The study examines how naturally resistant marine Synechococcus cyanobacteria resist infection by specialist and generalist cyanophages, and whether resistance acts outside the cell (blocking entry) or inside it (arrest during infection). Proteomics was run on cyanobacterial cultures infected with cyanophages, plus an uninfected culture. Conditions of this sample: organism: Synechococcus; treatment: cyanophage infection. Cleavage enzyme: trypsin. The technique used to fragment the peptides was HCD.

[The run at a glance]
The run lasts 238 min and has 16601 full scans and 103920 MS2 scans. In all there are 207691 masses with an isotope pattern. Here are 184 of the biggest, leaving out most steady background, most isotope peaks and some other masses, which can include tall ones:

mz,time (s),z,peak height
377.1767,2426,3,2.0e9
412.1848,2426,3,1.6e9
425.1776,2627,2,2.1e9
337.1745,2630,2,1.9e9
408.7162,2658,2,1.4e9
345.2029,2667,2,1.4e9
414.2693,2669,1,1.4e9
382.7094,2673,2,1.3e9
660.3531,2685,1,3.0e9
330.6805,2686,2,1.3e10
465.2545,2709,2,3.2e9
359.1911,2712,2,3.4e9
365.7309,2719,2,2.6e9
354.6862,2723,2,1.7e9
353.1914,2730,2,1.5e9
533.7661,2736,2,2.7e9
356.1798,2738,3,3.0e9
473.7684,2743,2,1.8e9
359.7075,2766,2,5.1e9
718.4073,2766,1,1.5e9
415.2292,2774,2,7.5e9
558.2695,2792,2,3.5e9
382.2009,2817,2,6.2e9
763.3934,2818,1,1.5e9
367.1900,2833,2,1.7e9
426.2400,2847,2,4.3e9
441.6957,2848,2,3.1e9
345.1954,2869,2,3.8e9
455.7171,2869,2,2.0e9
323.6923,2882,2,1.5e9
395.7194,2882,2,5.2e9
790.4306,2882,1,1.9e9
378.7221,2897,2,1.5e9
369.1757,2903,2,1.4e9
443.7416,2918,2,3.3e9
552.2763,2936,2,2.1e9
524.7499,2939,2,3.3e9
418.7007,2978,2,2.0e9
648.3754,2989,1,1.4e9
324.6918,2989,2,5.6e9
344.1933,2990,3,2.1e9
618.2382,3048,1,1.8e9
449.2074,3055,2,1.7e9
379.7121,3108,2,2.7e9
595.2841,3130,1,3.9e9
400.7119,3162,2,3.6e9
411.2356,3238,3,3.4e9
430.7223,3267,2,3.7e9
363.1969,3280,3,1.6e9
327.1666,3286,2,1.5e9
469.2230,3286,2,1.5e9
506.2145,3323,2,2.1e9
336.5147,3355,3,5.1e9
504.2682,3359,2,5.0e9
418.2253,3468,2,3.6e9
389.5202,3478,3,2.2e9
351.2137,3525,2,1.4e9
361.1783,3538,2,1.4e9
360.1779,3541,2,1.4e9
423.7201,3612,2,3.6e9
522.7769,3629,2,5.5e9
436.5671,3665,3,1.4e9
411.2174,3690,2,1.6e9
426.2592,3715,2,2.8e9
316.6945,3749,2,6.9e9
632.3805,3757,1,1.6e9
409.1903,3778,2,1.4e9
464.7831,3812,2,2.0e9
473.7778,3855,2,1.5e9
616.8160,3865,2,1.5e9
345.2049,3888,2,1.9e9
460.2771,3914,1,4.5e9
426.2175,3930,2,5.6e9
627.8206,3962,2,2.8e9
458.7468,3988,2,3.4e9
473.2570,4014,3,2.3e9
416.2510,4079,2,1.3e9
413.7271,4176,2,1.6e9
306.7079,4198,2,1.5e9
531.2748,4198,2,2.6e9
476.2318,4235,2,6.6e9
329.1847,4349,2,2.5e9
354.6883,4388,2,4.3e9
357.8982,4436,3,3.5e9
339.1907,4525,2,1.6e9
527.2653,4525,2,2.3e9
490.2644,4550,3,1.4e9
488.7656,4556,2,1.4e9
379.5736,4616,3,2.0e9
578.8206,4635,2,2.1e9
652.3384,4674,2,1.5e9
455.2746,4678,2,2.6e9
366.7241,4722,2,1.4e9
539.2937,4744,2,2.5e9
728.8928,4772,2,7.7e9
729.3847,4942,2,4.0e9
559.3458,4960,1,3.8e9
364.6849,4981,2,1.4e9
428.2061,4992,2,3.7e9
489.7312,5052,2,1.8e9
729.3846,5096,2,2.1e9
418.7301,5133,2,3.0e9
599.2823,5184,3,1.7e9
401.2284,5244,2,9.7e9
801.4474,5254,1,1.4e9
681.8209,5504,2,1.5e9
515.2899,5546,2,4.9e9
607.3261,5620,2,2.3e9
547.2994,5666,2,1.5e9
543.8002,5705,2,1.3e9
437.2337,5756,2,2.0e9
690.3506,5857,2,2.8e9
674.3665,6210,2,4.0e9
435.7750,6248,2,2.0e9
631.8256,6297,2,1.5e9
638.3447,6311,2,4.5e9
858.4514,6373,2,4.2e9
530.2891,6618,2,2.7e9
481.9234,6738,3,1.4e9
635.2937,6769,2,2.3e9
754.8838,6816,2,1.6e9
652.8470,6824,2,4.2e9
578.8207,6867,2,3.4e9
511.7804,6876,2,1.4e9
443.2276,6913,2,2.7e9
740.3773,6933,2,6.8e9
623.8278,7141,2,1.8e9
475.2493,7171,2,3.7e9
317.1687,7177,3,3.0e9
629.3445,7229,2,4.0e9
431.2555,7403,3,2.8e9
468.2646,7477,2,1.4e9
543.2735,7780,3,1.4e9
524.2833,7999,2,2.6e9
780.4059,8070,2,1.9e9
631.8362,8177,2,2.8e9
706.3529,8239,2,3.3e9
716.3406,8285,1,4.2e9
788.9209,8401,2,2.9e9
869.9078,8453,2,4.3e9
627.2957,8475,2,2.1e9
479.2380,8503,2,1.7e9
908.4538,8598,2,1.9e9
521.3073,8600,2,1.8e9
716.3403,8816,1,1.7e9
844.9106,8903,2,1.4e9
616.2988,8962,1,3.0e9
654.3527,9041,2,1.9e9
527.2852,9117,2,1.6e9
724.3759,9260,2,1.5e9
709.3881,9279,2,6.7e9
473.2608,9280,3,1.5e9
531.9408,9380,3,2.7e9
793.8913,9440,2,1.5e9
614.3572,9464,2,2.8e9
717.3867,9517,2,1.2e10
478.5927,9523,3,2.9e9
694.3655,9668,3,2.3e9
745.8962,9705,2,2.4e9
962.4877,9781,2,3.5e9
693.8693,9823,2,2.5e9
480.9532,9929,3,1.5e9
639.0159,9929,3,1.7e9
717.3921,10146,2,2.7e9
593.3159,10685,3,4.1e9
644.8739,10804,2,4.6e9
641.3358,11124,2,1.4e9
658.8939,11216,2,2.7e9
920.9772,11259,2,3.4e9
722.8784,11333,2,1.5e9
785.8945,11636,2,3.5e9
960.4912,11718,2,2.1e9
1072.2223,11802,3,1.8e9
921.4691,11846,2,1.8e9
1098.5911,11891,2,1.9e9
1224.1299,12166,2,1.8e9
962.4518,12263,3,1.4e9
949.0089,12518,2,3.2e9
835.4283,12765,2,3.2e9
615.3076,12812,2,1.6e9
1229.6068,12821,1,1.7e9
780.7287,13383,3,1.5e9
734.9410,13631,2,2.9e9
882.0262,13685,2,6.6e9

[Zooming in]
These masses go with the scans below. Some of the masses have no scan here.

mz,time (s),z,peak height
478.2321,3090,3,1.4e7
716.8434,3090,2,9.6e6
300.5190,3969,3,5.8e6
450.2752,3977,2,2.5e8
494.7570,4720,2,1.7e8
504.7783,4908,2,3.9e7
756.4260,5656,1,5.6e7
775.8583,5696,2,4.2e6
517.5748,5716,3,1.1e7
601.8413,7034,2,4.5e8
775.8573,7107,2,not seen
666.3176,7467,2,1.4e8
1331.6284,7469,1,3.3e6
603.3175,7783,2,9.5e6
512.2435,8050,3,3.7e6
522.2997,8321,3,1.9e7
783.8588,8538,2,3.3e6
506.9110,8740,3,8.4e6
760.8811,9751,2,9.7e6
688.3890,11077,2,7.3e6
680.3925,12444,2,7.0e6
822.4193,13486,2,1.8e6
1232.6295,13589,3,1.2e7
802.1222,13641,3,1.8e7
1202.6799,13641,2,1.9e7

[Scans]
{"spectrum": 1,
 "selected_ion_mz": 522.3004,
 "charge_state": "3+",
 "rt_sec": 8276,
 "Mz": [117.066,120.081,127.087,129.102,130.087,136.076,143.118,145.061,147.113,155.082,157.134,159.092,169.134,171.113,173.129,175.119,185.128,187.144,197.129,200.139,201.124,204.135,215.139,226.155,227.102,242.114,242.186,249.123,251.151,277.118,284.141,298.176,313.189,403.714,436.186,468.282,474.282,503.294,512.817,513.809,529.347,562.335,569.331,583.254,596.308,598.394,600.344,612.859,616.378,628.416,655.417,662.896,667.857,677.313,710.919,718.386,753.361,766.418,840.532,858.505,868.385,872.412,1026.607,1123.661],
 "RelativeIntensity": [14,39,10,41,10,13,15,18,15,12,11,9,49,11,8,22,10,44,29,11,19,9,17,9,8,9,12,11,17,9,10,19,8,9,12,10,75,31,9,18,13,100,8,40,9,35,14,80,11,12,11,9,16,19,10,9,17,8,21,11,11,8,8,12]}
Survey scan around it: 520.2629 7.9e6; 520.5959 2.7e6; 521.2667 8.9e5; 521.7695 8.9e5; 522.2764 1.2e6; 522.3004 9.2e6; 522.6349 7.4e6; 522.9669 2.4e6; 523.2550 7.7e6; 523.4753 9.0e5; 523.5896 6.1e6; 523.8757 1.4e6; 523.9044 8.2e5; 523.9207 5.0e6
Assignment: SGPVTPWGK(cam)PALGLK (leaning, 70%); else none of these (doubtful, 30%)
Interpreted peaks:
  562.335 y_10^2
  612.859 y_11^2
  474.282 y_13^3
  129.102 y_1-H2O
  598.394 y_6
  840.532 y_8
  298.176 internal PVT
  513.809 y_9^2
  145.061 b_2
  147.113 y_1
  117.066 a_2
  242.186 y_2-H2O
  1123.661 y_10
  710.919 y_13^2
  130.087 y_1-NH3
  159.092 imm(W)
  242.114 b_3
  1026.607 y_9

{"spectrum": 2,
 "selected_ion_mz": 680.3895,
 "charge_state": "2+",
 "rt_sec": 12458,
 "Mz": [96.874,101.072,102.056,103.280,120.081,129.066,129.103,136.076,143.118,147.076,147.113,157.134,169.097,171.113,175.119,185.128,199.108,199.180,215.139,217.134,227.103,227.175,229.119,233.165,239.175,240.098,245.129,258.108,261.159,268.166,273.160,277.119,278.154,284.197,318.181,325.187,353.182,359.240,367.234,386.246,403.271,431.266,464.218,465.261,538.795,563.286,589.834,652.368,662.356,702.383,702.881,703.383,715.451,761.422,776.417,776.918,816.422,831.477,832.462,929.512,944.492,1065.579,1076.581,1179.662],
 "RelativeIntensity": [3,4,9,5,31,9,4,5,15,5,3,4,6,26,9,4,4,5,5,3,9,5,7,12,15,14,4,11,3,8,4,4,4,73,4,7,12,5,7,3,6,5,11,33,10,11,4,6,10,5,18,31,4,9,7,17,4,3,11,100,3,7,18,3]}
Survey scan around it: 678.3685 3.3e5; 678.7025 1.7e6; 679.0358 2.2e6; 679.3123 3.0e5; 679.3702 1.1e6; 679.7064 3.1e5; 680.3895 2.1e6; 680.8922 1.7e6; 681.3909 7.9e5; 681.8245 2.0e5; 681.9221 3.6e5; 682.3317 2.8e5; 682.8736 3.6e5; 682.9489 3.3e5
Assignment: GLLFPAVVVGEMK (confident, 99%)
Interpreted peaks:
  929.512 y_9
  284.197 b_3
  465.261 y_9^2
  120.081 imm(F)
  171.113 b_2
  1076.581 y_10
  143.118 a_2
  233.165 internal LF-CO
  832.462 y_8
  563.286 y_5
  464.218 y_4
  538.795 y_10^2
  662.356 y_6
  761.422 y_7
  102.056 imm(E)
  268.166 internal PAV
  367.234 internal PAVV
  403.271 a_4
  169.097 internal PA
  431.266 b_4
  199.180 internal LL-CO
  227.175 internal LL
  278.154 y_2
  129.103 y_1-H2O
  245.129 internal FP
  217.134 internal FP-CO
  261.159 internal LF
  147.113 y_1

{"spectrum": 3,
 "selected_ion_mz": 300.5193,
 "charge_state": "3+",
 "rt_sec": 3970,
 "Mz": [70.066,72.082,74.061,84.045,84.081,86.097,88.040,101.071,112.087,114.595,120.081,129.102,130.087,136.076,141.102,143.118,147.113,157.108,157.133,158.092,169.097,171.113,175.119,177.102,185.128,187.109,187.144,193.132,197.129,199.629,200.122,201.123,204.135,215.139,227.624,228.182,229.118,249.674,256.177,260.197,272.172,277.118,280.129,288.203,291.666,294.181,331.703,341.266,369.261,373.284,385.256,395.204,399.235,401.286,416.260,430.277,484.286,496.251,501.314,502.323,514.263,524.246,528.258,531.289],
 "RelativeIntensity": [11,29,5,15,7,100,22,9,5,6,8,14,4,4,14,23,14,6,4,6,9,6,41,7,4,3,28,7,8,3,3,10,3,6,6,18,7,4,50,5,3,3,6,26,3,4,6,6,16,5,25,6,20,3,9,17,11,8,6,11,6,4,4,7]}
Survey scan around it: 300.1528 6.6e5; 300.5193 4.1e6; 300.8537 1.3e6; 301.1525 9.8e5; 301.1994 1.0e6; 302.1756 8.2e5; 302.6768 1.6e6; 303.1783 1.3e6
Assignment: RVLDQIR (fairly confident, 95%)
Interpreted peaks:
  86.097 imm(L/I)
  256.177 b_2
  175.119 y_1
  72.082 imm(V)
  288.203 y_2
  88.040 imm(D)
  399.235 y_3-NH3
  228.182 a_2
  369.261 b_3
  84.045 imm(Q-NH3)
  484.286 b_4
  201.123 internal LD-CO
  101.071 imm(Q)
  416.260 y_3
  120.081 b_2-NH3^2
  229.118 internal LD
  531.289 y_4
  341.266 a_3
  514.263 y_4-NH3
  158.092 y_1-NH3
  157.108 y_1-H2O
  112.087 imm(R-NH3)
  200.122 y_3-NH3^2

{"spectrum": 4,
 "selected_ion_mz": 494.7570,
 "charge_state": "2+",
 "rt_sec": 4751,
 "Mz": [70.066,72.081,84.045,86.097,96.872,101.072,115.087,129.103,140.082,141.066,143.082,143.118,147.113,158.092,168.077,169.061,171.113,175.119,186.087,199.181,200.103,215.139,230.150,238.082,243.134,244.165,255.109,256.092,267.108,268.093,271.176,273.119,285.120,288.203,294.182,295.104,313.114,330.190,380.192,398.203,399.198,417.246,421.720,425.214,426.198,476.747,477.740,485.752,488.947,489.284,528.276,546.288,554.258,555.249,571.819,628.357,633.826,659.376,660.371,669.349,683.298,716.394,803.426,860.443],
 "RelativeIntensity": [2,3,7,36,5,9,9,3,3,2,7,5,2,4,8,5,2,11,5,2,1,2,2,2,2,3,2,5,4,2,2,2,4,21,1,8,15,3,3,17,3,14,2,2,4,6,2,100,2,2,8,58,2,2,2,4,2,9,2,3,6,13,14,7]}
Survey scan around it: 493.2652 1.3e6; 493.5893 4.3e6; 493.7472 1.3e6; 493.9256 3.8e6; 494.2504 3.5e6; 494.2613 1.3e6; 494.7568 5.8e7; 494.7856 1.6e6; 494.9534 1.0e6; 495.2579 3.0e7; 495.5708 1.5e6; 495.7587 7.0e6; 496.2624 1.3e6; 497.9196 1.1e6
Assignment: QGSGIEELR (confident, 99%)
Interpreted peaks:
  485.752 precursor-H2O^2
  546.288 y_4
  86.097 imm(L/I)
  288.203 y_2
  313.114 b_4-NH3
  803.426 y_7
  417.246 y_3
  716.394 y_6
  175.119 y_1
  659.376 y_5
  101.072 a_1
  168.077 b_2-H2O
  528.276 y_4-H2O
  84.045 imm(E-H2O)
  860.443 y_8
  683.298 b_7-H2O
  186.087 b_2
  143.118 internal GI-CO
  169.061 b_2-NH3
  256.092 b_3-NH3
  426.198 b_5-NH3
  158.092 a_2
  330.190 y_5^2
  271.176 y_2-NH3
  255.109 b_3-H2O
  421.720 y_8-H2O^2
  171.113 internal GI
  243.134 internal IE
  215.139 internal IE-CO
  425.214 b_5-H2O
  273.119 b_3
  554.258 b_6-H2O

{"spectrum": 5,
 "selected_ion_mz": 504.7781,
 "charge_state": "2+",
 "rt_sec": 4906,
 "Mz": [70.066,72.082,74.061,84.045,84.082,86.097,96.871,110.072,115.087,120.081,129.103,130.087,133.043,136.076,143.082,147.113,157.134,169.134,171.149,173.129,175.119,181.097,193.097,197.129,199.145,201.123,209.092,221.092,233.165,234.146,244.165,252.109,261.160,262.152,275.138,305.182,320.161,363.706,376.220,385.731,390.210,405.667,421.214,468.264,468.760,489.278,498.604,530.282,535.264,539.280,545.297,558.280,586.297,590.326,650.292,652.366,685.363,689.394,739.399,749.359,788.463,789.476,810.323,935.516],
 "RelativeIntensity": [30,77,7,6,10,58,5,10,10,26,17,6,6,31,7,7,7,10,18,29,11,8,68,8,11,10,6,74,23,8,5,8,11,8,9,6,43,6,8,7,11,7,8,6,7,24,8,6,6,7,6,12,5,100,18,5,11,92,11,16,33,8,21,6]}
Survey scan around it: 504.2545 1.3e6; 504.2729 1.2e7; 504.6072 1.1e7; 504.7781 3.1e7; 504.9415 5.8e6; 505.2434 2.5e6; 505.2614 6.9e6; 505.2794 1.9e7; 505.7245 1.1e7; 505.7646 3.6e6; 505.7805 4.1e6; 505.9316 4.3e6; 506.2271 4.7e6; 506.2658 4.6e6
Assignment: GYVVTVQSR (confident, 99%)
Interpreted peaks:
  590.326 y_5
  689.394 y_6
  72.082 imm(V)
  221.092 b_2
  193.097 a_2
  320.161 b_3
  788.463 y_7
  136.076 imm(Y)
  173.129 internal VT-CO
  489.278 y_4
  171.149 internal VV-CO
  175.119 y_1
  199.145 internal VV
  390.210 y_3
  201.123 internal VT
  262.152 y_2
  385.731 y_7-H2O^2
  74.061 imm(T)
  84.045 imm(Q-NH3)
Likely co-fragmented peptide: QPVNHPVSLYAASK (3+), giving y_1 147.113, y_2 234.146, y_3 305.182, y_4 376.220, y_5 539.280, y_6 652.366, y_7 739.399, y_9 935.516

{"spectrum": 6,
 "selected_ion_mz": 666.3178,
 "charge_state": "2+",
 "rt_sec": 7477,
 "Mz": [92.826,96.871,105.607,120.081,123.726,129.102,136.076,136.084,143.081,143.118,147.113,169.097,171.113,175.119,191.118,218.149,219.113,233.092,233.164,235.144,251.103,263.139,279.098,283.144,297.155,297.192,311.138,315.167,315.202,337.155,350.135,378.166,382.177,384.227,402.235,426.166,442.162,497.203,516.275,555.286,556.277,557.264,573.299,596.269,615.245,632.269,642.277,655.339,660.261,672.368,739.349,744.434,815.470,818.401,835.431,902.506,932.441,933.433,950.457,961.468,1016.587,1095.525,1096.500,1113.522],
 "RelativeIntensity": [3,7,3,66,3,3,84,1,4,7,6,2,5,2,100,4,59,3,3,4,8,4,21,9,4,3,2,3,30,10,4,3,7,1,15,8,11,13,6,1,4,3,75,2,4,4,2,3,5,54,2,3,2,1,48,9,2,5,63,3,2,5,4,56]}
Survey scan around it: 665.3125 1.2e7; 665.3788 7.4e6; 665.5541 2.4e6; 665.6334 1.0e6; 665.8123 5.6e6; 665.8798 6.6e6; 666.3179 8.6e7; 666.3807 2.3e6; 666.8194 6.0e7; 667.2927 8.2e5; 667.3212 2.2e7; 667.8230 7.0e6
Assignment: AFYDYVGNSPAK (confident, 99%)
Interpreted peaks:
  191.118 a_2
  136.076 imm(Y)
  573.299 y_6
  120.081 imm(F)
  950.457 y_9
  219.113 b_2
  1113.522 y_10
  672.368 y_7
  835.431 y_8
  315.202 y_3
  279.098 internal YD
  402.235 y_4
  497.203 b_4
  442.162 internal YDY
  283.144 internal FY-CO
  251.103 internal YD-CO
  426.166 internal FYD
  382.177 b_3
  516.275 y_5
  147.113 y_1
  660.261 b_5
  933.433 y_9-NH3
  1096.500 y_10-NH3
  263.139 internal YV
  235.144 internal YV-CO
  556.277 y_6-NH3
  632.269 a_5
  218.149 y_2
  655.339 y_7-NH3
  378.166 internal DYV
  129.102 y_1-H2O
  557.264 y_10^2
  297.192 y_3-H2O
  311.138 internal FY
  932.441 y_9-H2O
  169.097 internal PA
  818.401 y_8-NH3
  384.227 y_4-H2O
  555.286 y_6-H2O

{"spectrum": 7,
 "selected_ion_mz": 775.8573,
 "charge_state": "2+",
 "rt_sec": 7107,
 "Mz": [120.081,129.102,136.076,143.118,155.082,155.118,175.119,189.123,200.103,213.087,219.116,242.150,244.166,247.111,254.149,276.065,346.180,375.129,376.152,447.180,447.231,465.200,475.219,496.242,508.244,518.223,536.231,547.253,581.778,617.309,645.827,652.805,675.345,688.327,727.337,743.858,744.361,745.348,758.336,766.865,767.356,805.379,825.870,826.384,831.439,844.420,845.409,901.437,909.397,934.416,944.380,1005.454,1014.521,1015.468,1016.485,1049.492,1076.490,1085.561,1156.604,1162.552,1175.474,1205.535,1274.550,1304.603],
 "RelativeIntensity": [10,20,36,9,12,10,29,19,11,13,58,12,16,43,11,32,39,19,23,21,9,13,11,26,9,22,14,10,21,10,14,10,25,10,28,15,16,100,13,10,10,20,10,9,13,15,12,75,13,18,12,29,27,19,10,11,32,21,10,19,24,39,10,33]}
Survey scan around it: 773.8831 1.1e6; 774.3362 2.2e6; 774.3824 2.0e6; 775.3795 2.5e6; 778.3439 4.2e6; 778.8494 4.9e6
Assignment: M(ox)VVEAAESFGW(ox)HR (tentative, 60%); else M(ox)VVEAAESFGWH(ox)R (doubtful, 10%); else none of these (doubtful, 30%)
Same sequence; the site is what is uncertain.
Interpreted peaks (first sequence):
  219.116 a_2
  247.111 b_2
  346.180 b_3
  1205.535 y_10
  1304.603 y_11
  1076.490 y_9
  1005.454 y_8
  175.119 y_1
  496.242 y_3-H2O
  805.379 y_6
  934.416 y_7
  744.361 precursor-CH4SO^2 iso1
  743.858 precursor-CH4SO^2
  475.219 b_4
  120.081 imm(F)
  652.805 y_11^2
  447.231 a_4

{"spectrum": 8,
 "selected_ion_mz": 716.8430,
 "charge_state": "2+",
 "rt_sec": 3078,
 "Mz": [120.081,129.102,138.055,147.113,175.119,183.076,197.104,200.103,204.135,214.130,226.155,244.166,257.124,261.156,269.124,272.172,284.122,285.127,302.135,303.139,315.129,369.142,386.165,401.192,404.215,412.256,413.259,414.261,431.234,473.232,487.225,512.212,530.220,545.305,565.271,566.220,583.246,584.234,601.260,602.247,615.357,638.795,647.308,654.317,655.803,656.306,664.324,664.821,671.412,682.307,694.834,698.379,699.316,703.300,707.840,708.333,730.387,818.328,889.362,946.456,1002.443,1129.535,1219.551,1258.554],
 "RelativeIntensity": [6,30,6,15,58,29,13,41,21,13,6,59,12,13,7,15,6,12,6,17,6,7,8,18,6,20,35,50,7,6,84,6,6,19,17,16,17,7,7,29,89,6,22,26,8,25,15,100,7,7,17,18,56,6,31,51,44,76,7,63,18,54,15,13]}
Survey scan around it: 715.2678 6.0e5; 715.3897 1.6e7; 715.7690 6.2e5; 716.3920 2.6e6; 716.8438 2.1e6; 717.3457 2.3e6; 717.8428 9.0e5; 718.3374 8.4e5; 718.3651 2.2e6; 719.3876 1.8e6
Assignment: GRGTDSEDAIQQR (confident, 99%)
Interpreted peaks:
  615.357 y_5
  487.225 b_5
  818.328 b_8
  946.456 y_8
  175.119 y_1
  708.333 precursor-NH3^2
  730.387 y_6
  707.840 precursor-H2O^2
  1002.443 b_10
  1219.551 y_11
  1258.554 b_12
  197.104 b_2-NH3
  214.130 b_2
  431.234 y_3
  889.362 b_9
  703.300 b_7

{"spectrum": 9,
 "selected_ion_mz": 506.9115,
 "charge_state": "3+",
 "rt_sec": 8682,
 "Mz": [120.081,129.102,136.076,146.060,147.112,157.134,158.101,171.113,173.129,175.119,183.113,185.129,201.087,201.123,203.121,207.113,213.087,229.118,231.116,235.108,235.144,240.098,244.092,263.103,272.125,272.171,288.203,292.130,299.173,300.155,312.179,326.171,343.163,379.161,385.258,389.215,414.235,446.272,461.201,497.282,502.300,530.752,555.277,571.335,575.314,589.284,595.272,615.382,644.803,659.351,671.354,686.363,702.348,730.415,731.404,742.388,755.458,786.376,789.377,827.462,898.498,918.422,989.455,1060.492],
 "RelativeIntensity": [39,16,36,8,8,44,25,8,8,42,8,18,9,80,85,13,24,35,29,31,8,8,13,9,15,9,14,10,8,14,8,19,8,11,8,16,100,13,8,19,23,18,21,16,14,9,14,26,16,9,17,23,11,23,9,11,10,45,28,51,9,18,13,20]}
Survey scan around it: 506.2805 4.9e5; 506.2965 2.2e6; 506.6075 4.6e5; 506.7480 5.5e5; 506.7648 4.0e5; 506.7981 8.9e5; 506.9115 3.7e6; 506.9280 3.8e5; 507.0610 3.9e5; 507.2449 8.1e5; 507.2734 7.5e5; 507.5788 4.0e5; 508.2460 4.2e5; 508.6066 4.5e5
Assignment: MVVEAAESFGWHR (confident, 99%)
Interpreted peaks:
  203.121 a_2
  175.119 y_1
  120.081 imm(F)
  231.116 b_2
  789.377 y_6
  555.277 y_4
  1060.492 y_9
  918.422 y_7
  530.752 y_9^2
  644.803 y_11^2
  272.125 internal EAA
  300.155 internal VEA
  595.272 y_10^2
  989.455 y_8
  702.348 y_5
  292.130 internal SFG
  312.179 y_2
  343.163 y_5-NH3^2

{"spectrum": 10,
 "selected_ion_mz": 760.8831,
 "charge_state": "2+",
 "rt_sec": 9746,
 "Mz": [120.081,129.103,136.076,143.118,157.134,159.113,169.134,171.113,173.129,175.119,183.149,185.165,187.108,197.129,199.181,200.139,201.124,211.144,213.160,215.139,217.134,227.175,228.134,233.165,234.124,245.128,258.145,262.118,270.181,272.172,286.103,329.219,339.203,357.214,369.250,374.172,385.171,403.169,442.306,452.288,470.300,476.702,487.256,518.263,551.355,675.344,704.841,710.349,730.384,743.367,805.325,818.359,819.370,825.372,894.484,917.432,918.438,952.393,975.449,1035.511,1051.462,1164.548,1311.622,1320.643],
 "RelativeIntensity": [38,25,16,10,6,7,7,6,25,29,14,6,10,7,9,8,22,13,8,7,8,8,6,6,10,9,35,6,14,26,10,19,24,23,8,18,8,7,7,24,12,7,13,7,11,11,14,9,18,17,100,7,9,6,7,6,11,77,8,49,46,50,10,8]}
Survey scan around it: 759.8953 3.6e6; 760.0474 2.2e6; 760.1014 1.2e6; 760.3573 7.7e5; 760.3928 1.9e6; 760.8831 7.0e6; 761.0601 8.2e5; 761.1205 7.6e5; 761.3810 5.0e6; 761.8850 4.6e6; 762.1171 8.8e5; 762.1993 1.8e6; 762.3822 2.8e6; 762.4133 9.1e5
Assignment: SIGVLVFPGSNC(cam)DR (confident, 99%)
Interpreted peaks:
  805.325 y_7
  952.393 y_8
  1164.548 y_10
  1051.462 y_9
  120.081 imm(F)
  258.145 b_3
  175.119 y_1
  173.129 a_2
  452.288 b_5-H2O
  339.203 b_4-H2O
  357.214 b_4
  201.124 b_2
  329.219 a_4
  270.181 internal IGV
  470.300 b_5
  551.355 b_6-H2O
  143.118 internal IG-CO
  245.128 internal FP
  1320.643 y_12
  213.160 internal VL
  369.250 internal GVLV
  217.134 internal FP-CO
  476.702 y_8^2
  403.169 y_7^2
  442.306 a_5
  171.113 internal IG
  185.165 internal VL-CO
Likely co-fragmented peptide: LPFEPIDAATYER (2+), giving b_2 211.144, b_4 487.256, y_6 710.349, y_7 825.372, y_9 1035.511, y_11 1311.622

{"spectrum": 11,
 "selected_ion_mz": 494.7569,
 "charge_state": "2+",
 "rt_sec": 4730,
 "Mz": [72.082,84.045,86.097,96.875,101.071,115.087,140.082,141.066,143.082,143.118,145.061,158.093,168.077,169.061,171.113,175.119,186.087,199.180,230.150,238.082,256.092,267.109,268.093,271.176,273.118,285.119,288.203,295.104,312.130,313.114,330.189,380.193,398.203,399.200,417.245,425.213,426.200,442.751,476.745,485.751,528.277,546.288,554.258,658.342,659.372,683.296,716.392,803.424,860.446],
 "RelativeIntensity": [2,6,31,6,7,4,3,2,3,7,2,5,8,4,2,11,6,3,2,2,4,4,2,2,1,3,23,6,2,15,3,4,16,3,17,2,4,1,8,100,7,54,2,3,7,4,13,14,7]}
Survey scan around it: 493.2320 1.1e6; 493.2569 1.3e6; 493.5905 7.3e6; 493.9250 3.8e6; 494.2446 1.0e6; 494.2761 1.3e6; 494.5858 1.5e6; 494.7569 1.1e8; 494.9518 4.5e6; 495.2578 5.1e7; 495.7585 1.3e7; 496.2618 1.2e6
Same precursor as scan 4 and at about the same time. The peaks in common include that scan's y_2, y_3, y_4, y_5, y_5^2, y_6, y_7 and y_8.
Assignment: QGSGIEELR (confident, 99%)
Interpreted peaks:
  485.751 precursor-H2O^2
  546.288 y_4
  86.097 imm(L/I)
  288.203 y_2
  417.245 y_3
  313.114 b_4-NH3
  803.424 y_7
  716.392 y_6
  175.119 y_1
  168.077 b_2-H2O
  528.277 y_4-H2O
  101.071 a_1
  860.446 y_8
  659.372 y_5
  143.118 internal GI-CO
  84.045 imm(E-H2O)
  186.087 b_2
  158.093 a_2
  683.296 b_7-H2O
  256.092 b_3-NH3
  169.061 b_2-NH3
  426.200 b_5-NH3
  330.189 y_5^2
  171.113 internal GI
  425.213 b_5-H2O
  554.258 b_6-H2O
  145.061 internal GS
  271.176 y_2-NH3
  312.130 b_4-H2O
  273.118 b_3

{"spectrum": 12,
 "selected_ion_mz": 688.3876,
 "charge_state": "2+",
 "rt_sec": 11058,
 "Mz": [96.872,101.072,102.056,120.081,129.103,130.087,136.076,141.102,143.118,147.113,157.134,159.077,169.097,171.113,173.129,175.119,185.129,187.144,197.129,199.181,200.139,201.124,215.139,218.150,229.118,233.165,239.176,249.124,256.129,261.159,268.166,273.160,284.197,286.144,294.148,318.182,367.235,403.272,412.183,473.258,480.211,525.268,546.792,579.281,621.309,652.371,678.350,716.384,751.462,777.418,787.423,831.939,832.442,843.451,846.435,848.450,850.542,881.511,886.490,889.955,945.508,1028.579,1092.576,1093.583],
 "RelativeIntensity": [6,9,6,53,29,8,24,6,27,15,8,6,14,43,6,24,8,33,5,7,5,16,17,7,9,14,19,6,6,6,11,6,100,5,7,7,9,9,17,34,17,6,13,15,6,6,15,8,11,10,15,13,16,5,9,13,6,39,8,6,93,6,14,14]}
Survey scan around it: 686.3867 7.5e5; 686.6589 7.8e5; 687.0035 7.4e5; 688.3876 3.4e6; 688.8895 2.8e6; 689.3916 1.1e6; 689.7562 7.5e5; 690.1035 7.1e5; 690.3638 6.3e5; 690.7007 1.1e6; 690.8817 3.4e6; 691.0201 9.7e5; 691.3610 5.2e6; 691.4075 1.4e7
Compared with scan 2, this peptide measures about 16.00 Da heavier. Shared peaks include that scan's b_2, b_3 and y_1. Shifted by that mass: that scan's y_2 to 294.148, y_4 to 480.211, y_5 to 579.281, y_6 to 678.350, y_7 to 777.418.
Assignment: GLLFPAVVVGEM(ox)K (confident, 99%)
Interpreted peaks:
  284.197 b_3
  945.508 y_9
  120.081 imm(F)
  171.113 b_2
  881.511 y_9-CH4SO
  473.258 y_9^2
  129.103 y_1-H2O
  143.118 a_2
  480.211 y_4
  579.281 y_5
  147.113 y_1
  678.350 y_6
  1093.583 y_10 iso1
  169.097 internal PA
  233.165 internal LF-CO
  1092.576 y_10
  546.792 y_10^2
  848.450 y_8
  268.166 internal PAV
  777.418 y_7
  367.235 internal PAVV
  130.087 y_1-NH3
  294.148 y_2
  102.056 imm(E)
  261.159 internal LF
  141.102 internal PA-CO
  1028.579 y_10-CH4SO

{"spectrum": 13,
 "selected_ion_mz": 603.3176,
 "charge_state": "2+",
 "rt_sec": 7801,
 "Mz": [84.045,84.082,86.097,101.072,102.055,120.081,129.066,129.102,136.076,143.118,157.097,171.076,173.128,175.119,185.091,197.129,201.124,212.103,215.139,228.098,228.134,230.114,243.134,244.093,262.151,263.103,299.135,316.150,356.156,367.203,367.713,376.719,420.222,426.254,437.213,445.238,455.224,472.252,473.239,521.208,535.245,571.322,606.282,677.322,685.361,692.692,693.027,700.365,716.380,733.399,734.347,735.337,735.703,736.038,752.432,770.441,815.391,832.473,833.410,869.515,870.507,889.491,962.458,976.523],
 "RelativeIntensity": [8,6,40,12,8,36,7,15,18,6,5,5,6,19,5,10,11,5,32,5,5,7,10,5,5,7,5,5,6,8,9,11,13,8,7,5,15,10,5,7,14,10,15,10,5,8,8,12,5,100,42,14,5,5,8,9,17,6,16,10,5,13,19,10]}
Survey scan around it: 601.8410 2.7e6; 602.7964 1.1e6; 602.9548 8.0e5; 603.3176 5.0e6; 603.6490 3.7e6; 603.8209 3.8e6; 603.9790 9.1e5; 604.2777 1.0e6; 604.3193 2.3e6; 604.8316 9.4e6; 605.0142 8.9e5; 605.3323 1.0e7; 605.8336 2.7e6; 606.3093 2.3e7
Assignment: GATSGVPFNLSR (confident, 99%)
Interpreted peaks:
  733.399 y_6
  86.097 imm(L/I)
  120.081 imm(F)
  175.119 y_1
  455.224 b_6-H2O
  129.102 internal GV-CO
  889.491 y_8
  101.072 a_2
  201.124 internal LS
  197.129 internal VP
  472.252 y_4-NH3
  976.523 y_9
  367.203 y_6^2
  129.066 b_2
  230.114 b_3
  173.128 internal LS-CO
  356.156 b_5-H2O
  832.473 y_7
  228.134 internal NL
  299.135 b_4-H2O
  157.097 internal GV
  473.239 b_6
  262.151 y_2
  716.380 y_6-NH3
  212.103 b_3-H2O
  445.238 a_6
Likely co-fragmented peptide: EIFDEVRPEA (2+), giving b_2 243.134, y_3 316.150, y_5 571.322, y_6 700.365, y_7 815.391, y_8 962.458

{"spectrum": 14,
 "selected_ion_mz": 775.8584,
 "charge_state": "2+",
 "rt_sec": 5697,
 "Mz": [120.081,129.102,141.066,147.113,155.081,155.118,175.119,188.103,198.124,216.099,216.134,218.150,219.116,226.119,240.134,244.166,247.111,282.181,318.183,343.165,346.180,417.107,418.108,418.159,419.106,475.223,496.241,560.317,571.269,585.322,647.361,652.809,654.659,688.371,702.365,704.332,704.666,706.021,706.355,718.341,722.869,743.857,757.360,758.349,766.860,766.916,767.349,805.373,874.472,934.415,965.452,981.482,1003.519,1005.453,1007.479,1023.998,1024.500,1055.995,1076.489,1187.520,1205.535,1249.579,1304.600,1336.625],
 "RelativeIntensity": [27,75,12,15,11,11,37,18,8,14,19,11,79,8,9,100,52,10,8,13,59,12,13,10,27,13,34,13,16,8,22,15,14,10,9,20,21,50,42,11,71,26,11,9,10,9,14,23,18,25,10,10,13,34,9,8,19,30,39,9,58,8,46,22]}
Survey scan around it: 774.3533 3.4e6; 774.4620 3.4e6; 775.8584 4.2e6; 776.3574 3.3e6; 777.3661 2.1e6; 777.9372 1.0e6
Assignment: M(ox)VVEAAESFGW(ox)HR (leaning, 65%); else M(ox)VVEAAESFGWH(ox)R (doubtful, 10%); else none of these (doubtful, 25%)
Same sequence; the site is what is uncertain.
Interpreted peaks (first sequence):
  219.116 a_2
  346.180 b_3
  1205.535 y_10
  247.111 b_2
  1304.600 y_11
  1076.489 y_9
  175.119 y_1
  1005.453 y_8
  496.241 y_3-H2O
  120.081 imm(F)
  743.857 precursor-CH4SO^2
  934.415 y_7
  805.373 y_6
  571.269 y_4
  652.809 y_11^2
  767.349 precursor-NH3^2
  475.223 b_4
  718.341 y_5
  282.181 b_3-CH4SO
  1187.520 y_10-H2O
  318.183 a_3

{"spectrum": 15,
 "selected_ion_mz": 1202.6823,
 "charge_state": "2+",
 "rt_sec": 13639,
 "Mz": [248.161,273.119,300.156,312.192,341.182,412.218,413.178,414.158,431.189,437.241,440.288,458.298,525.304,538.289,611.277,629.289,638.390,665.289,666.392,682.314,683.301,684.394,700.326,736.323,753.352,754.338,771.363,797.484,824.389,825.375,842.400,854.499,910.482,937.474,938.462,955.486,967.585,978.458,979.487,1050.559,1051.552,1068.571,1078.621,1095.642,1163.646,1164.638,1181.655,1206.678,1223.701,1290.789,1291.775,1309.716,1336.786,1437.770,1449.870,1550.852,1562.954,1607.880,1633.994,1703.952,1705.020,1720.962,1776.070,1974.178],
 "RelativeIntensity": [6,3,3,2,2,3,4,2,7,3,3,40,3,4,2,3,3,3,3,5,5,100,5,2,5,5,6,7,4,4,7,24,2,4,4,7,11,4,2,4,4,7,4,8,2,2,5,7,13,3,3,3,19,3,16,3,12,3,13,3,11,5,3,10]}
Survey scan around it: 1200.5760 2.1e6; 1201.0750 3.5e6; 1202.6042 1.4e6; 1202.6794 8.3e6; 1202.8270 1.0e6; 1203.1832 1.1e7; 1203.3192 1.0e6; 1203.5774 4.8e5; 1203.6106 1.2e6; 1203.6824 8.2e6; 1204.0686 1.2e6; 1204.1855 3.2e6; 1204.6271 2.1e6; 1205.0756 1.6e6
Assignment: ASANSPTAAALLLQQLGIPEPLTK (confident, 99%)
Interpreted peaks:
  684.394 y_6
  458.298 y_4
  854.499 y_8
  1336.786 y_12
  1449.870 y_13
  1223.701 y_11
  1633.994 y_15
  1562.954 y_14
  1705.020 y_16
  967.585 y_9
  1974.178 y_19
  1095.642 y_10
  955.486 b_11
  797.484 y_7
  1068.571 b_12
  431.189 b_5
  842.400 b_10
  1206.678 y_11-NH3
  771.363 b_9
  248.161 y_2
  700.326 b_8
  754.338 b_9-NH3
  1720.962 b_18
  682.314 b_8-H2O
  753.352 b_9-H2O
  683.301 b_8-NH3
  1181.655 b_13
  825.375 b_10-NH3
  1078.621 y_10-NH3
  938.462 b_11-NH3
  1051.552 b_12-NH3
  413.178 b_5-H2O
  1050.559 b_12-H2O
  824.389 b_10-H2O
  538.289 internal PEPLT
  937.474 b_11-H2O
  437.241 internal IPEP
  273.119 internal SAN
  1607.880 b_17
  1550.852 b_16
  525.304 internal PTAAAL
  1437.770 b_15
  1776.070 y_17
  1309.716 b_14
  412.218 internal PTAAA
  440.288 y_4-H2O
  629.289 b_7
  341.182 internal PTAA
  1164.638 b_13-NH3
  611.277 b_7-H2O
  312.192 internal PLT
  1163.646 b_13-H2O
  414.158 b_5-NH3

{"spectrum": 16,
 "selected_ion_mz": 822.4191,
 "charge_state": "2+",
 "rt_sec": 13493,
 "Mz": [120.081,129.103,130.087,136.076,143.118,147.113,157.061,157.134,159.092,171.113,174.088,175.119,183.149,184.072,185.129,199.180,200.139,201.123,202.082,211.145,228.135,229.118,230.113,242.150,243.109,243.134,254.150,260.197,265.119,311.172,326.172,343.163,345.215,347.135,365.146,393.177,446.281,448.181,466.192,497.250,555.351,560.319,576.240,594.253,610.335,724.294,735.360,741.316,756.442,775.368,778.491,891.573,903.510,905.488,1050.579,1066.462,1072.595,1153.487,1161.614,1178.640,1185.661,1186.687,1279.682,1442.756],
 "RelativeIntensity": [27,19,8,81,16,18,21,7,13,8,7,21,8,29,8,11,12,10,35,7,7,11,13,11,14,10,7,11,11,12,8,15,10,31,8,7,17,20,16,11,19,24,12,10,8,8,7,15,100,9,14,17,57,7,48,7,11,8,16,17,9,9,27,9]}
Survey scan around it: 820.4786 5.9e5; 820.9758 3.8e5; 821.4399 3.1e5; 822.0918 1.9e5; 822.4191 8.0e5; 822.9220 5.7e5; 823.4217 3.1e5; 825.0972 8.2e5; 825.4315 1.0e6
Assignment: (cam)-GSYTQFFPVNWLK (leaning, 70%); else none of these (doubtful, 30%)
Interpreted peaks:
  756.442 y_6
  136.076 imm(Y)
  903.510 y_7
  1050.579 y_8
  202.082 b_2
  347.135 b_3-H2O
  184.072 b_2-H2O
  120.081 imm(F)
  1279.682 y_10
  560.319 y_4
  448.181 b_4-H2O
  129.103 y_1-H2O
  147.113 y_1
  1178.640 y_9
  446.281 y_3
  466.192 b_4
  1161.614 y_9-NH3
  741.316 b_6
  230.113 internal TQ
  159.092 imm(W)
  311.172 internal PVN
  576.240 b_5-H2O
  260.197 y_2
  265.119 internal YT
  497.250 internal PVNW
  594.253 b_5
  1442.756 y_11
  365.146 b_3
  610.335 internal PVNWL
  130.087 y_1-NH3
  724.294 b_6-NH3
  393.177 internal YTQ
  174.088 a_2

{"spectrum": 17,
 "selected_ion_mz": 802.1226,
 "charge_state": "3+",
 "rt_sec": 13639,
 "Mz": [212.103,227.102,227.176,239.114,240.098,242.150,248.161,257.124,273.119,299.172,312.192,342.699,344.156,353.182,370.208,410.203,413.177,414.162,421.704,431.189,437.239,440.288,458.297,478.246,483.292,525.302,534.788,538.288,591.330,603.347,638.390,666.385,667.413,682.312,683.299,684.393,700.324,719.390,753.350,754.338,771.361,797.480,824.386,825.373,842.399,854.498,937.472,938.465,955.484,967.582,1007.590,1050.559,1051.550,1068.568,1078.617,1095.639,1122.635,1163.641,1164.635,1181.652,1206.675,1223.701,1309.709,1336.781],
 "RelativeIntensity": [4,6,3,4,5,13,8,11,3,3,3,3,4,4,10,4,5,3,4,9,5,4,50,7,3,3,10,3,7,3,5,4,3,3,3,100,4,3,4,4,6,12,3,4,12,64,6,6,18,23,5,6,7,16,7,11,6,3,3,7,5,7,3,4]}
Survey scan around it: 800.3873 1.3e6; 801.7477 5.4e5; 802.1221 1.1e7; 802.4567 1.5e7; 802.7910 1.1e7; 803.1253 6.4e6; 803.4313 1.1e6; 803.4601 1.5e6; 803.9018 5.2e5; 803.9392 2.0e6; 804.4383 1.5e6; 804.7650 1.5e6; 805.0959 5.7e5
The same neutral mass as scan 15, at another charge and at about the same time. The peaks in common include scan 15's y_4, y_6, y_7, y_8, y_9, y_10, y_11 and y_12.
Assignment: ASANSPTAAALLLQQLGIPEPLTK (confident, 99%)
Interpreted peaks:
  684.393 y_6
  854.498 y_8
  458.297 y_4
  967.582 y_9
  955.484 b_11
  1068.568 b_12
  242.150 internal LQ
  842.399 b_10
  797.480 y_7
  257.124 internal QQ
  1095.639 y_10
  370.208 internal LQQ
  431.189 b_5
  248.161 y_2
  1181.652 b_13
  1051.550 b_12-NH3
  1078.617 y_10-NH3
  1223.701 y_11
  771.361 b_9
  938.465 b_11-NH3
  227.102 internal PE
  1050.559 b_12-H2O
  937.472 b_11-H2O
  1206.675 y_11-NH3
  413.177 b_5-H2O
  437.239 internal IPEP
  212.103 b_3-H2O
  700.324 b_8
  440.288 y_4-H2O
  1336.781 y_12
  666.385 y_6-H2O
  825.373 b_10-NH3
  344.156 b_4
  754.338 b_9-NH3
  753.350 b_9-H2O
  525.302 internal PTAAAL
  312.192 internal PLT
  342.699 y_6^2
  273.119 internal SAN
  603.347 y_11-H2O^2
  1309.709 b_14
  1164.635 b_13-NH3
  538.288 internal PEPLT
  824.386 b_10-H2O
  483.292 internal LLQQ
  1163.641 b_13-H2O
  683.299 b_8-NH3
  227.176 internal LL
  299.172 internal QLG
  682.312 b_8-H2O
  414.162 b_5-NH3

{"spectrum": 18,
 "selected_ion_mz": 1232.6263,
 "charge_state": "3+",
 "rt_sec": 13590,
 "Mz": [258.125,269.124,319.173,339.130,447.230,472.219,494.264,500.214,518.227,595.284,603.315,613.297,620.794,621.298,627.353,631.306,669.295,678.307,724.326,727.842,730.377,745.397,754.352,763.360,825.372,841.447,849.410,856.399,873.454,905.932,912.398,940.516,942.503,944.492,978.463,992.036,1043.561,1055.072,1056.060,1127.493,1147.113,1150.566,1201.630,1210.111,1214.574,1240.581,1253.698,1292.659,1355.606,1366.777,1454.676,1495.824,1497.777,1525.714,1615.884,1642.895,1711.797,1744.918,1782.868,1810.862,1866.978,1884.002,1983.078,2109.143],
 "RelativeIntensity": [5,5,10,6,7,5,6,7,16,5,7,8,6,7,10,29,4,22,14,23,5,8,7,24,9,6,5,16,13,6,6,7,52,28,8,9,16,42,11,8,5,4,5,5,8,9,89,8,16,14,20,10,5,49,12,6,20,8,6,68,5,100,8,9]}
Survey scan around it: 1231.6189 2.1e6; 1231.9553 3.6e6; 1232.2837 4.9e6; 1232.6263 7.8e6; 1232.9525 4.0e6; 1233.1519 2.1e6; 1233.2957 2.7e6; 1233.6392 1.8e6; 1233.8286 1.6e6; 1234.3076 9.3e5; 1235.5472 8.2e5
Assignment: HGIDTAETSSQLDVAWVPGSFELPIVAQNLAQSGR picked at isotope +2 (confident, 99%)
Interpreted peaks:
  1884.002 y_18
  1253.698 y_12
  1810.862 b_17
  942.503 y_18^2
  1525.714 b_15
  631.306 internal PGSFEL
  944.492 y_9
  763.360 b_15^2
  727.842 b_14^2
  678.307 b_13^2
  1711.797 b_16
  1454.676 b_14
  856.399 b_16^2
  1043.561 y_10
  1355.606 b_13
  518.227 internal PGSFE
  1366.777 y_13
  724.326 b_7
  873.454 y_8
  1495.824 y_14
  627.353 y_12^2
  319.173 y_3
  992.036 y_19^2
  1240.581 b_12
  825.372 b_8
  1983.078 y_19
  745.397 y_7
  1127.493 b_11
  447.230 y_4
  621.298 b_12^2 iso1
  754.352 b_15-H2O^2
  1642.895 y_15
  1782.868 a_17
  912.398 b_9
  620.794 b_12^2
  905.932 b_17^2
  472.219 internal DVAW
  1866.978 y_18-NH3
  258.125 internal AW
  595.284 b_6

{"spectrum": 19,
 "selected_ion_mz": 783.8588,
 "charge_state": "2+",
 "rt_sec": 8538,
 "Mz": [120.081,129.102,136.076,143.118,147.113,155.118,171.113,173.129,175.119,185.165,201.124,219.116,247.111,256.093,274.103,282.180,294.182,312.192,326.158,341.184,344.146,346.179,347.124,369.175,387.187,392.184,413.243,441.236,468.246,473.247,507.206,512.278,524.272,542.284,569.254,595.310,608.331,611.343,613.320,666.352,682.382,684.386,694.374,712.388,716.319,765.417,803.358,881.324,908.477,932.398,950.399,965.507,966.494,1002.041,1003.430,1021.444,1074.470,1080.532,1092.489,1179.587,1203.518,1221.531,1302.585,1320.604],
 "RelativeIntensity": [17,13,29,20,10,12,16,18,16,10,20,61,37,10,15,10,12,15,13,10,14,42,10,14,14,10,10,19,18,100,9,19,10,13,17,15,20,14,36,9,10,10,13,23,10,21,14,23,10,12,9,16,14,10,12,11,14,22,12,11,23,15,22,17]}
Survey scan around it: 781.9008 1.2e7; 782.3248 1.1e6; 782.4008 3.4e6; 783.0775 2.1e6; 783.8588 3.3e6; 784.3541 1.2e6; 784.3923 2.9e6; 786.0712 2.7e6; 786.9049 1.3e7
Assignment: M(ox)VVEAAESFGW(diox)HR (leaning, 80%); else none of these (doubtful, 20%)
Interpreted peaks:
  219.116 a_2
  346.179 b_3
  247.111 b_2
  1203.518 y_10-H2O
  1302.585 y_11-H2O
  569.254 y_4-H2O
  1320.604 y_11
  120.081 imm(F)
  175.119 y_1
  1221.531 y_10
  1074.470 y_9-H2O
  803.358 y_6-H2O
  1092.489 y_9
  932.398 y_7-H2O
  1003.430 y_8-H2O
  1021.444 y_8
  282.180 b_3-CH4SO
  950.399 y_7

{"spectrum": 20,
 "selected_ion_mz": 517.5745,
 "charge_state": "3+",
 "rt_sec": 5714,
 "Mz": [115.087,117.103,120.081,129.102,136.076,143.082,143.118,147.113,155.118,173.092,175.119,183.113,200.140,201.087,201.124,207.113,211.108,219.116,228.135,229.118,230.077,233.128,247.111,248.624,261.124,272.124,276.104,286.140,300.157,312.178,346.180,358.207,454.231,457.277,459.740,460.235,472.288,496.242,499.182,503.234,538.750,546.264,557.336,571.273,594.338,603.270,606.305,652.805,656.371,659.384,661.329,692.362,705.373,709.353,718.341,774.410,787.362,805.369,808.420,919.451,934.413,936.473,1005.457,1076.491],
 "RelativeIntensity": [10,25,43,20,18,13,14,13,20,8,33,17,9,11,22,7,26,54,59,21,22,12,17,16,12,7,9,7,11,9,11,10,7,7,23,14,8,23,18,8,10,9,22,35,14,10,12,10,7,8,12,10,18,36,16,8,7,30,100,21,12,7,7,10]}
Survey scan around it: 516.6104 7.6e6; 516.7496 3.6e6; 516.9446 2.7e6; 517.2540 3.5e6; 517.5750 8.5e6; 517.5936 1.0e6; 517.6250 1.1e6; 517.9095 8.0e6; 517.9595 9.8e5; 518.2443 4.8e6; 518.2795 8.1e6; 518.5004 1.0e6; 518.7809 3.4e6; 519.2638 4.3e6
Assignment: M(ox)VVEAAESFGW(ox)HR (leaning, 75%); else none of these (doubtful, 25%)
Interpreted peaks:
  219.116 a_2
  120.081 imm(F)
  571.273 y_4
  175.119 y_1
  805.369 y_6
  496.242 y_3-H2O
  183.113 b_2-CH4SO
  247.111 b_2
  718.341 y_5
  934.413 y_7
  346.180 b_3
  300.157 internal VEA
  652.805 y_11^2
  538.750 y_9^2
  1076.491 y_9
  603.270 y_10^2
  546.264 b_5
  312.178 y_2
  503.234 y_8^2
  272.124 internal EAA
  1005.457 y_8
  787.362 y_6-H2O
  286.140 y_4^2

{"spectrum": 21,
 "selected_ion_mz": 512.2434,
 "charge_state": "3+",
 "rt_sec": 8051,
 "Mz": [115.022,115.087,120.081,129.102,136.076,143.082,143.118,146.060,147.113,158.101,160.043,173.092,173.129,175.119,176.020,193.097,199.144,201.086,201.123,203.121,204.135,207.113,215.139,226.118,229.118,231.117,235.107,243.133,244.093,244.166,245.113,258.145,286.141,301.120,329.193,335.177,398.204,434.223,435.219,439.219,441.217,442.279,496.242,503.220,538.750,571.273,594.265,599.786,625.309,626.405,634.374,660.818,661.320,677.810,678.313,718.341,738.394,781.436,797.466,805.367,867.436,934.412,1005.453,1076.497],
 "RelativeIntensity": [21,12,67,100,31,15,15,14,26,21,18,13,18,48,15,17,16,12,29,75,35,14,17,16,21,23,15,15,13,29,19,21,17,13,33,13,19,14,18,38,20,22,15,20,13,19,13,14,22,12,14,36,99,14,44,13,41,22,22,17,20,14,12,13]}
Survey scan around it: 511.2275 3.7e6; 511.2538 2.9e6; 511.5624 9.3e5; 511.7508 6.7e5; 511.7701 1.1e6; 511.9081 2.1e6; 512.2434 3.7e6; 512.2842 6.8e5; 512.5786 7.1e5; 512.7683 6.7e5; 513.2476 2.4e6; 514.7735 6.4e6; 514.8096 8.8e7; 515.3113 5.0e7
Relative to scan 9, this peptide measures about 16.00 Da heavier. The peaks in common include that scan's b_2 and y_1. Shifted by that mass: scan 9's y_4 to 571.273, y_5 to 718.341, y_6 to 805.367, y_7 to 934.412, y_8 to 1005.453.
Assignment: MVVEAAESFGW(ox)HR (leaning, 65%); else MVVEAAESFGWH(ox)R (doubtful, 10%); else none of these (doubtful, 25%)
Same sequence; the site is what is uncertain.
Interpreted peaks (first sequence):
  203.121 a_2
  120.081 imm(F)
  175.119 y_1
  231.117 b_2
  441.217 b_4-H2O
  571.273 y_4
  805.367 y_6
  286.141 y_4^2
  496.242 y_3-H2O
  934.412 y_7
  594.265 y_10-H2O^2
  718.341 y_5
  1076.497 y_9
  538.750 y_9^2
  1005.453 y_8

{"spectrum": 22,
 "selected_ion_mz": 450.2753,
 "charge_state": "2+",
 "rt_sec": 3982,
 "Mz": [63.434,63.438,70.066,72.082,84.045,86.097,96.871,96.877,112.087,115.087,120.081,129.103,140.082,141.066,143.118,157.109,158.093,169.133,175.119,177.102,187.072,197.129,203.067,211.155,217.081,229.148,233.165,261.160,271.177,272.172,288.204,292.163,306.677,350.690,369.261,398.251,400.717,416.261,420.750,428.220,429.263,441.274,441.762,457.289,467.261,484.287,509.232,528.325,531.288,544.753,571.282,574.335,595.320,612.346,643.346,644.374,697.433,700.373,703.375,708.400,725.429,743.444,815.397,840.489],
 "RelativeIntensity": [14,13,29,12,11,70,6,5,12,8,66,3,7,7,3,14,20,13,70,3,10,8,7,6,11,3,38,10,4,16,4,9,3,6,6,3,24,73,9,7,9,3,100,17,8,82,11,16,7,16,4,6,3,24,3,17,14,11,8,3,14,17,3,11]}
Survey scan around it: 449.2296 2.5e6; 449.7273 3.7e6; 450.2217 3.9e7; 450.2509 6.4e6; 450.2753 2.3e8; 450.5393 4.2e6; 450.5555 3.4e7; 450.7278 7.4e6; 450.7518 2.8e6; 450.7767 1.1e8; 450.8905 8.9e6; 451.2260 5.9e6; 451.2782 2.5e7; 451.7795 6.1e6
The same neutral mass as scan 3, in a different charge state and at about the same time. Shared peaks include scan 3's b_3, b_4, y_1, y_2, y_3 and y_4.
Assignment: RVLDQIR (fairly confident, 95%)
Interpreted peaks:
  441.762 precursor-NH3^2
  484.287 b_4
  416.261 y_3
  175.119 y_1
  86.097 imm(L/I)
  612.346 b_5
  158.093 y_1-NH3
  644.374 y_5
  743.444 y_6
  725.429 b_6
  157.109 y_1-H2O
  697.433 a_6
  72.082 imm(V)
  112.087 imm(R-NH3)
  84.045 imm(Q-NH3)
  467.261 b_4-NH3
  531.288 y_4
  369.261 b_3
  288.204 y_2
  271.177 y_2-NH3
  595.320 b_5-NH3
  441.274 precursor-H2O^2
  398.251 y_3-H2O
  306.677 b_5^2
  708.400 b_6-NH3

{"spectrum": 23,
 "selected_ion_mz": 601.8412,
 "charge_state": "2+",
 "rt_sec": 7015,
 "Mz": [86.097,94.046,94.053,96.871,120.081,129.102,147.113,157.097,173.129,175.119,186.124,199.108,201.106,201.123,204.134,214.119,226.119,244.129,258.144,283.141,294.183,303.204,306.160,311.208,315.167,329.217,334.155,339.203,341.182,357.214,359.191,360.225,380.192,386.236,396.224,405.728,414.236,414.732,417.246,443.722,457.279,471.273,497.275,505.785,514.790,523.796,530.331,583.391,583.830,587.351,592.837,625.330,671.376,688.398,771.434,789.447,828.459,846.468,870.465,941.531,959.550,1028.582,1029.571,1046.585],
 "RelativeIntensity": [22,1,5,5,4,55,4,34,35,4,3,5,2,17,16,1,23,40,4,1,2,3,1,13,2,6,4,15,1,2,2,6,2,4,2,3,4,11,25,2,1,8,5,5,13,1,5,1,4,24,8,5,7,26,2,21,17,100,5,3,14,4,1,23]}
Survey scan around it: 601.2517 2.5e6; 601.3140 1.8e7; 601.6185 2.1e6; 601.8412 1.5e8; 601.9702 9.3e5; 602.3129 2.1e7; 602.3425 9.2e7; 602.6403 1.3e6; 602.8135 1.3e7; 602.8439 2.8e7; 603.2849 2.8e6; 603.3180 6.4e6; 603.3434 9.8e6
Assignment: GVSLGTTGIGGVGK (confident, 99%)
Interpreted peaks:
  846.468 y_10
  129.102 a_2
  244.129 b_3
  173.129 internal SL-CO
  157.097 b_2
  688.398 y_8
  417.246 y_5
  587.351 y_7
  226.119 b_3-H2O
  1046.585 y_12
  86.097 imm(L/I)
  789.447 y_9
  828.459 y_10-H2O
  201.123 internal SL
  204.134 y_2
  339.203 b_4-H2O
  959.550 y_11
  514.790 y_12-H2O^2
  414.732 y_10-H2O^2
  592.837 precursor-H2O^2
  471.273 y_11-H2O^2
  671.376 y_8-NH3
  360.225 y_4
  329.217 a_4
  497.275 b_6-H2O
  530.331 y_6
  258.144 internal SLG
  147.113 y_1
  414.236 b_5
  1028.582 y_12-H2O
  186.124 y_2-H2O
  303.204 y_3
  294.183 y_7^2
  357.214 b_4
  771.434 y_9-H2O
  396.224 b_5-H2O
  359.191 internal SLGT
  214.119 internal GGV
  523.796 y_12^2

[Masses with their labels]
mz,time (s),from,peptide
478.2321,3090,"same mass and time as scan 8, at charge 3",GRGTDSEDAIQQR
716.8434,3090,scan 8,GRGTDSEDAIQQR
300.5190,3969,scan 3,RVLDQIR
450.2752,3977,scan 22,RVLDQIR
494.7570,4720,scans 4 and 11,QGSGIEELR
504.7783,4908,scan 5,GYVVTVQSR
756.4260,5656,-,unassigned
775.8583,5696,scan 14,M(ox)VVEAAESFGW(ox)HR (uncertain)
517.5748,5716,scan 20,M(ox)VVEAAESFGW(ox)HR (uncertain)
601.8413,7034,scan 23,GVSLGTTGIGGVGK
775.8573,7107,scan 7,M(ox)VVEAAESFGW(ox)HR (uncertain)
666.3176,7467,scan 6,AFYDYVGNSPAK
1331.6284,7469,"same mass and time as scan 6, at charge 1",AFYDYVGNSPAK
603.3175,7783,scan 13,GATSGVPFNLSR
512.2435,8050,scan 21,MVVEAAESFGW(ox)HR (uncertain)
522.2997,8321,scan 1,SGPVTPWGK(cam)PALGLK (uncertain)
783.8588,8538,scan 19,M(ox)VVEAAESFGW(diox)HR (uncertain)
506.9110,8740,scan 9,MVVEAAESFGWHR
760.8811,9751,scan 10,SIGVLVFPGSNC(cam)DR
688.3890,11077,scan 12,GLLFPAVVVGEM(ox)K
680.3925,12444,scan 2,GLLFPAVVVGEMK
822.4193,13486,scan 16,(cam)-GSYTQFFPVNWLK (uncertain)
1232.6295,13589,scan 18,HGIDTAETSSQLDVAWVPGSFELPIVAQNLAQSGR picked at isotope +2
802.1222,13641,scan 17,ASANSPTAAALLLQQLGIPEPLTK
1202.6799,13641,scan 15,ASANSPTAAALLLQQLGIPEPLTK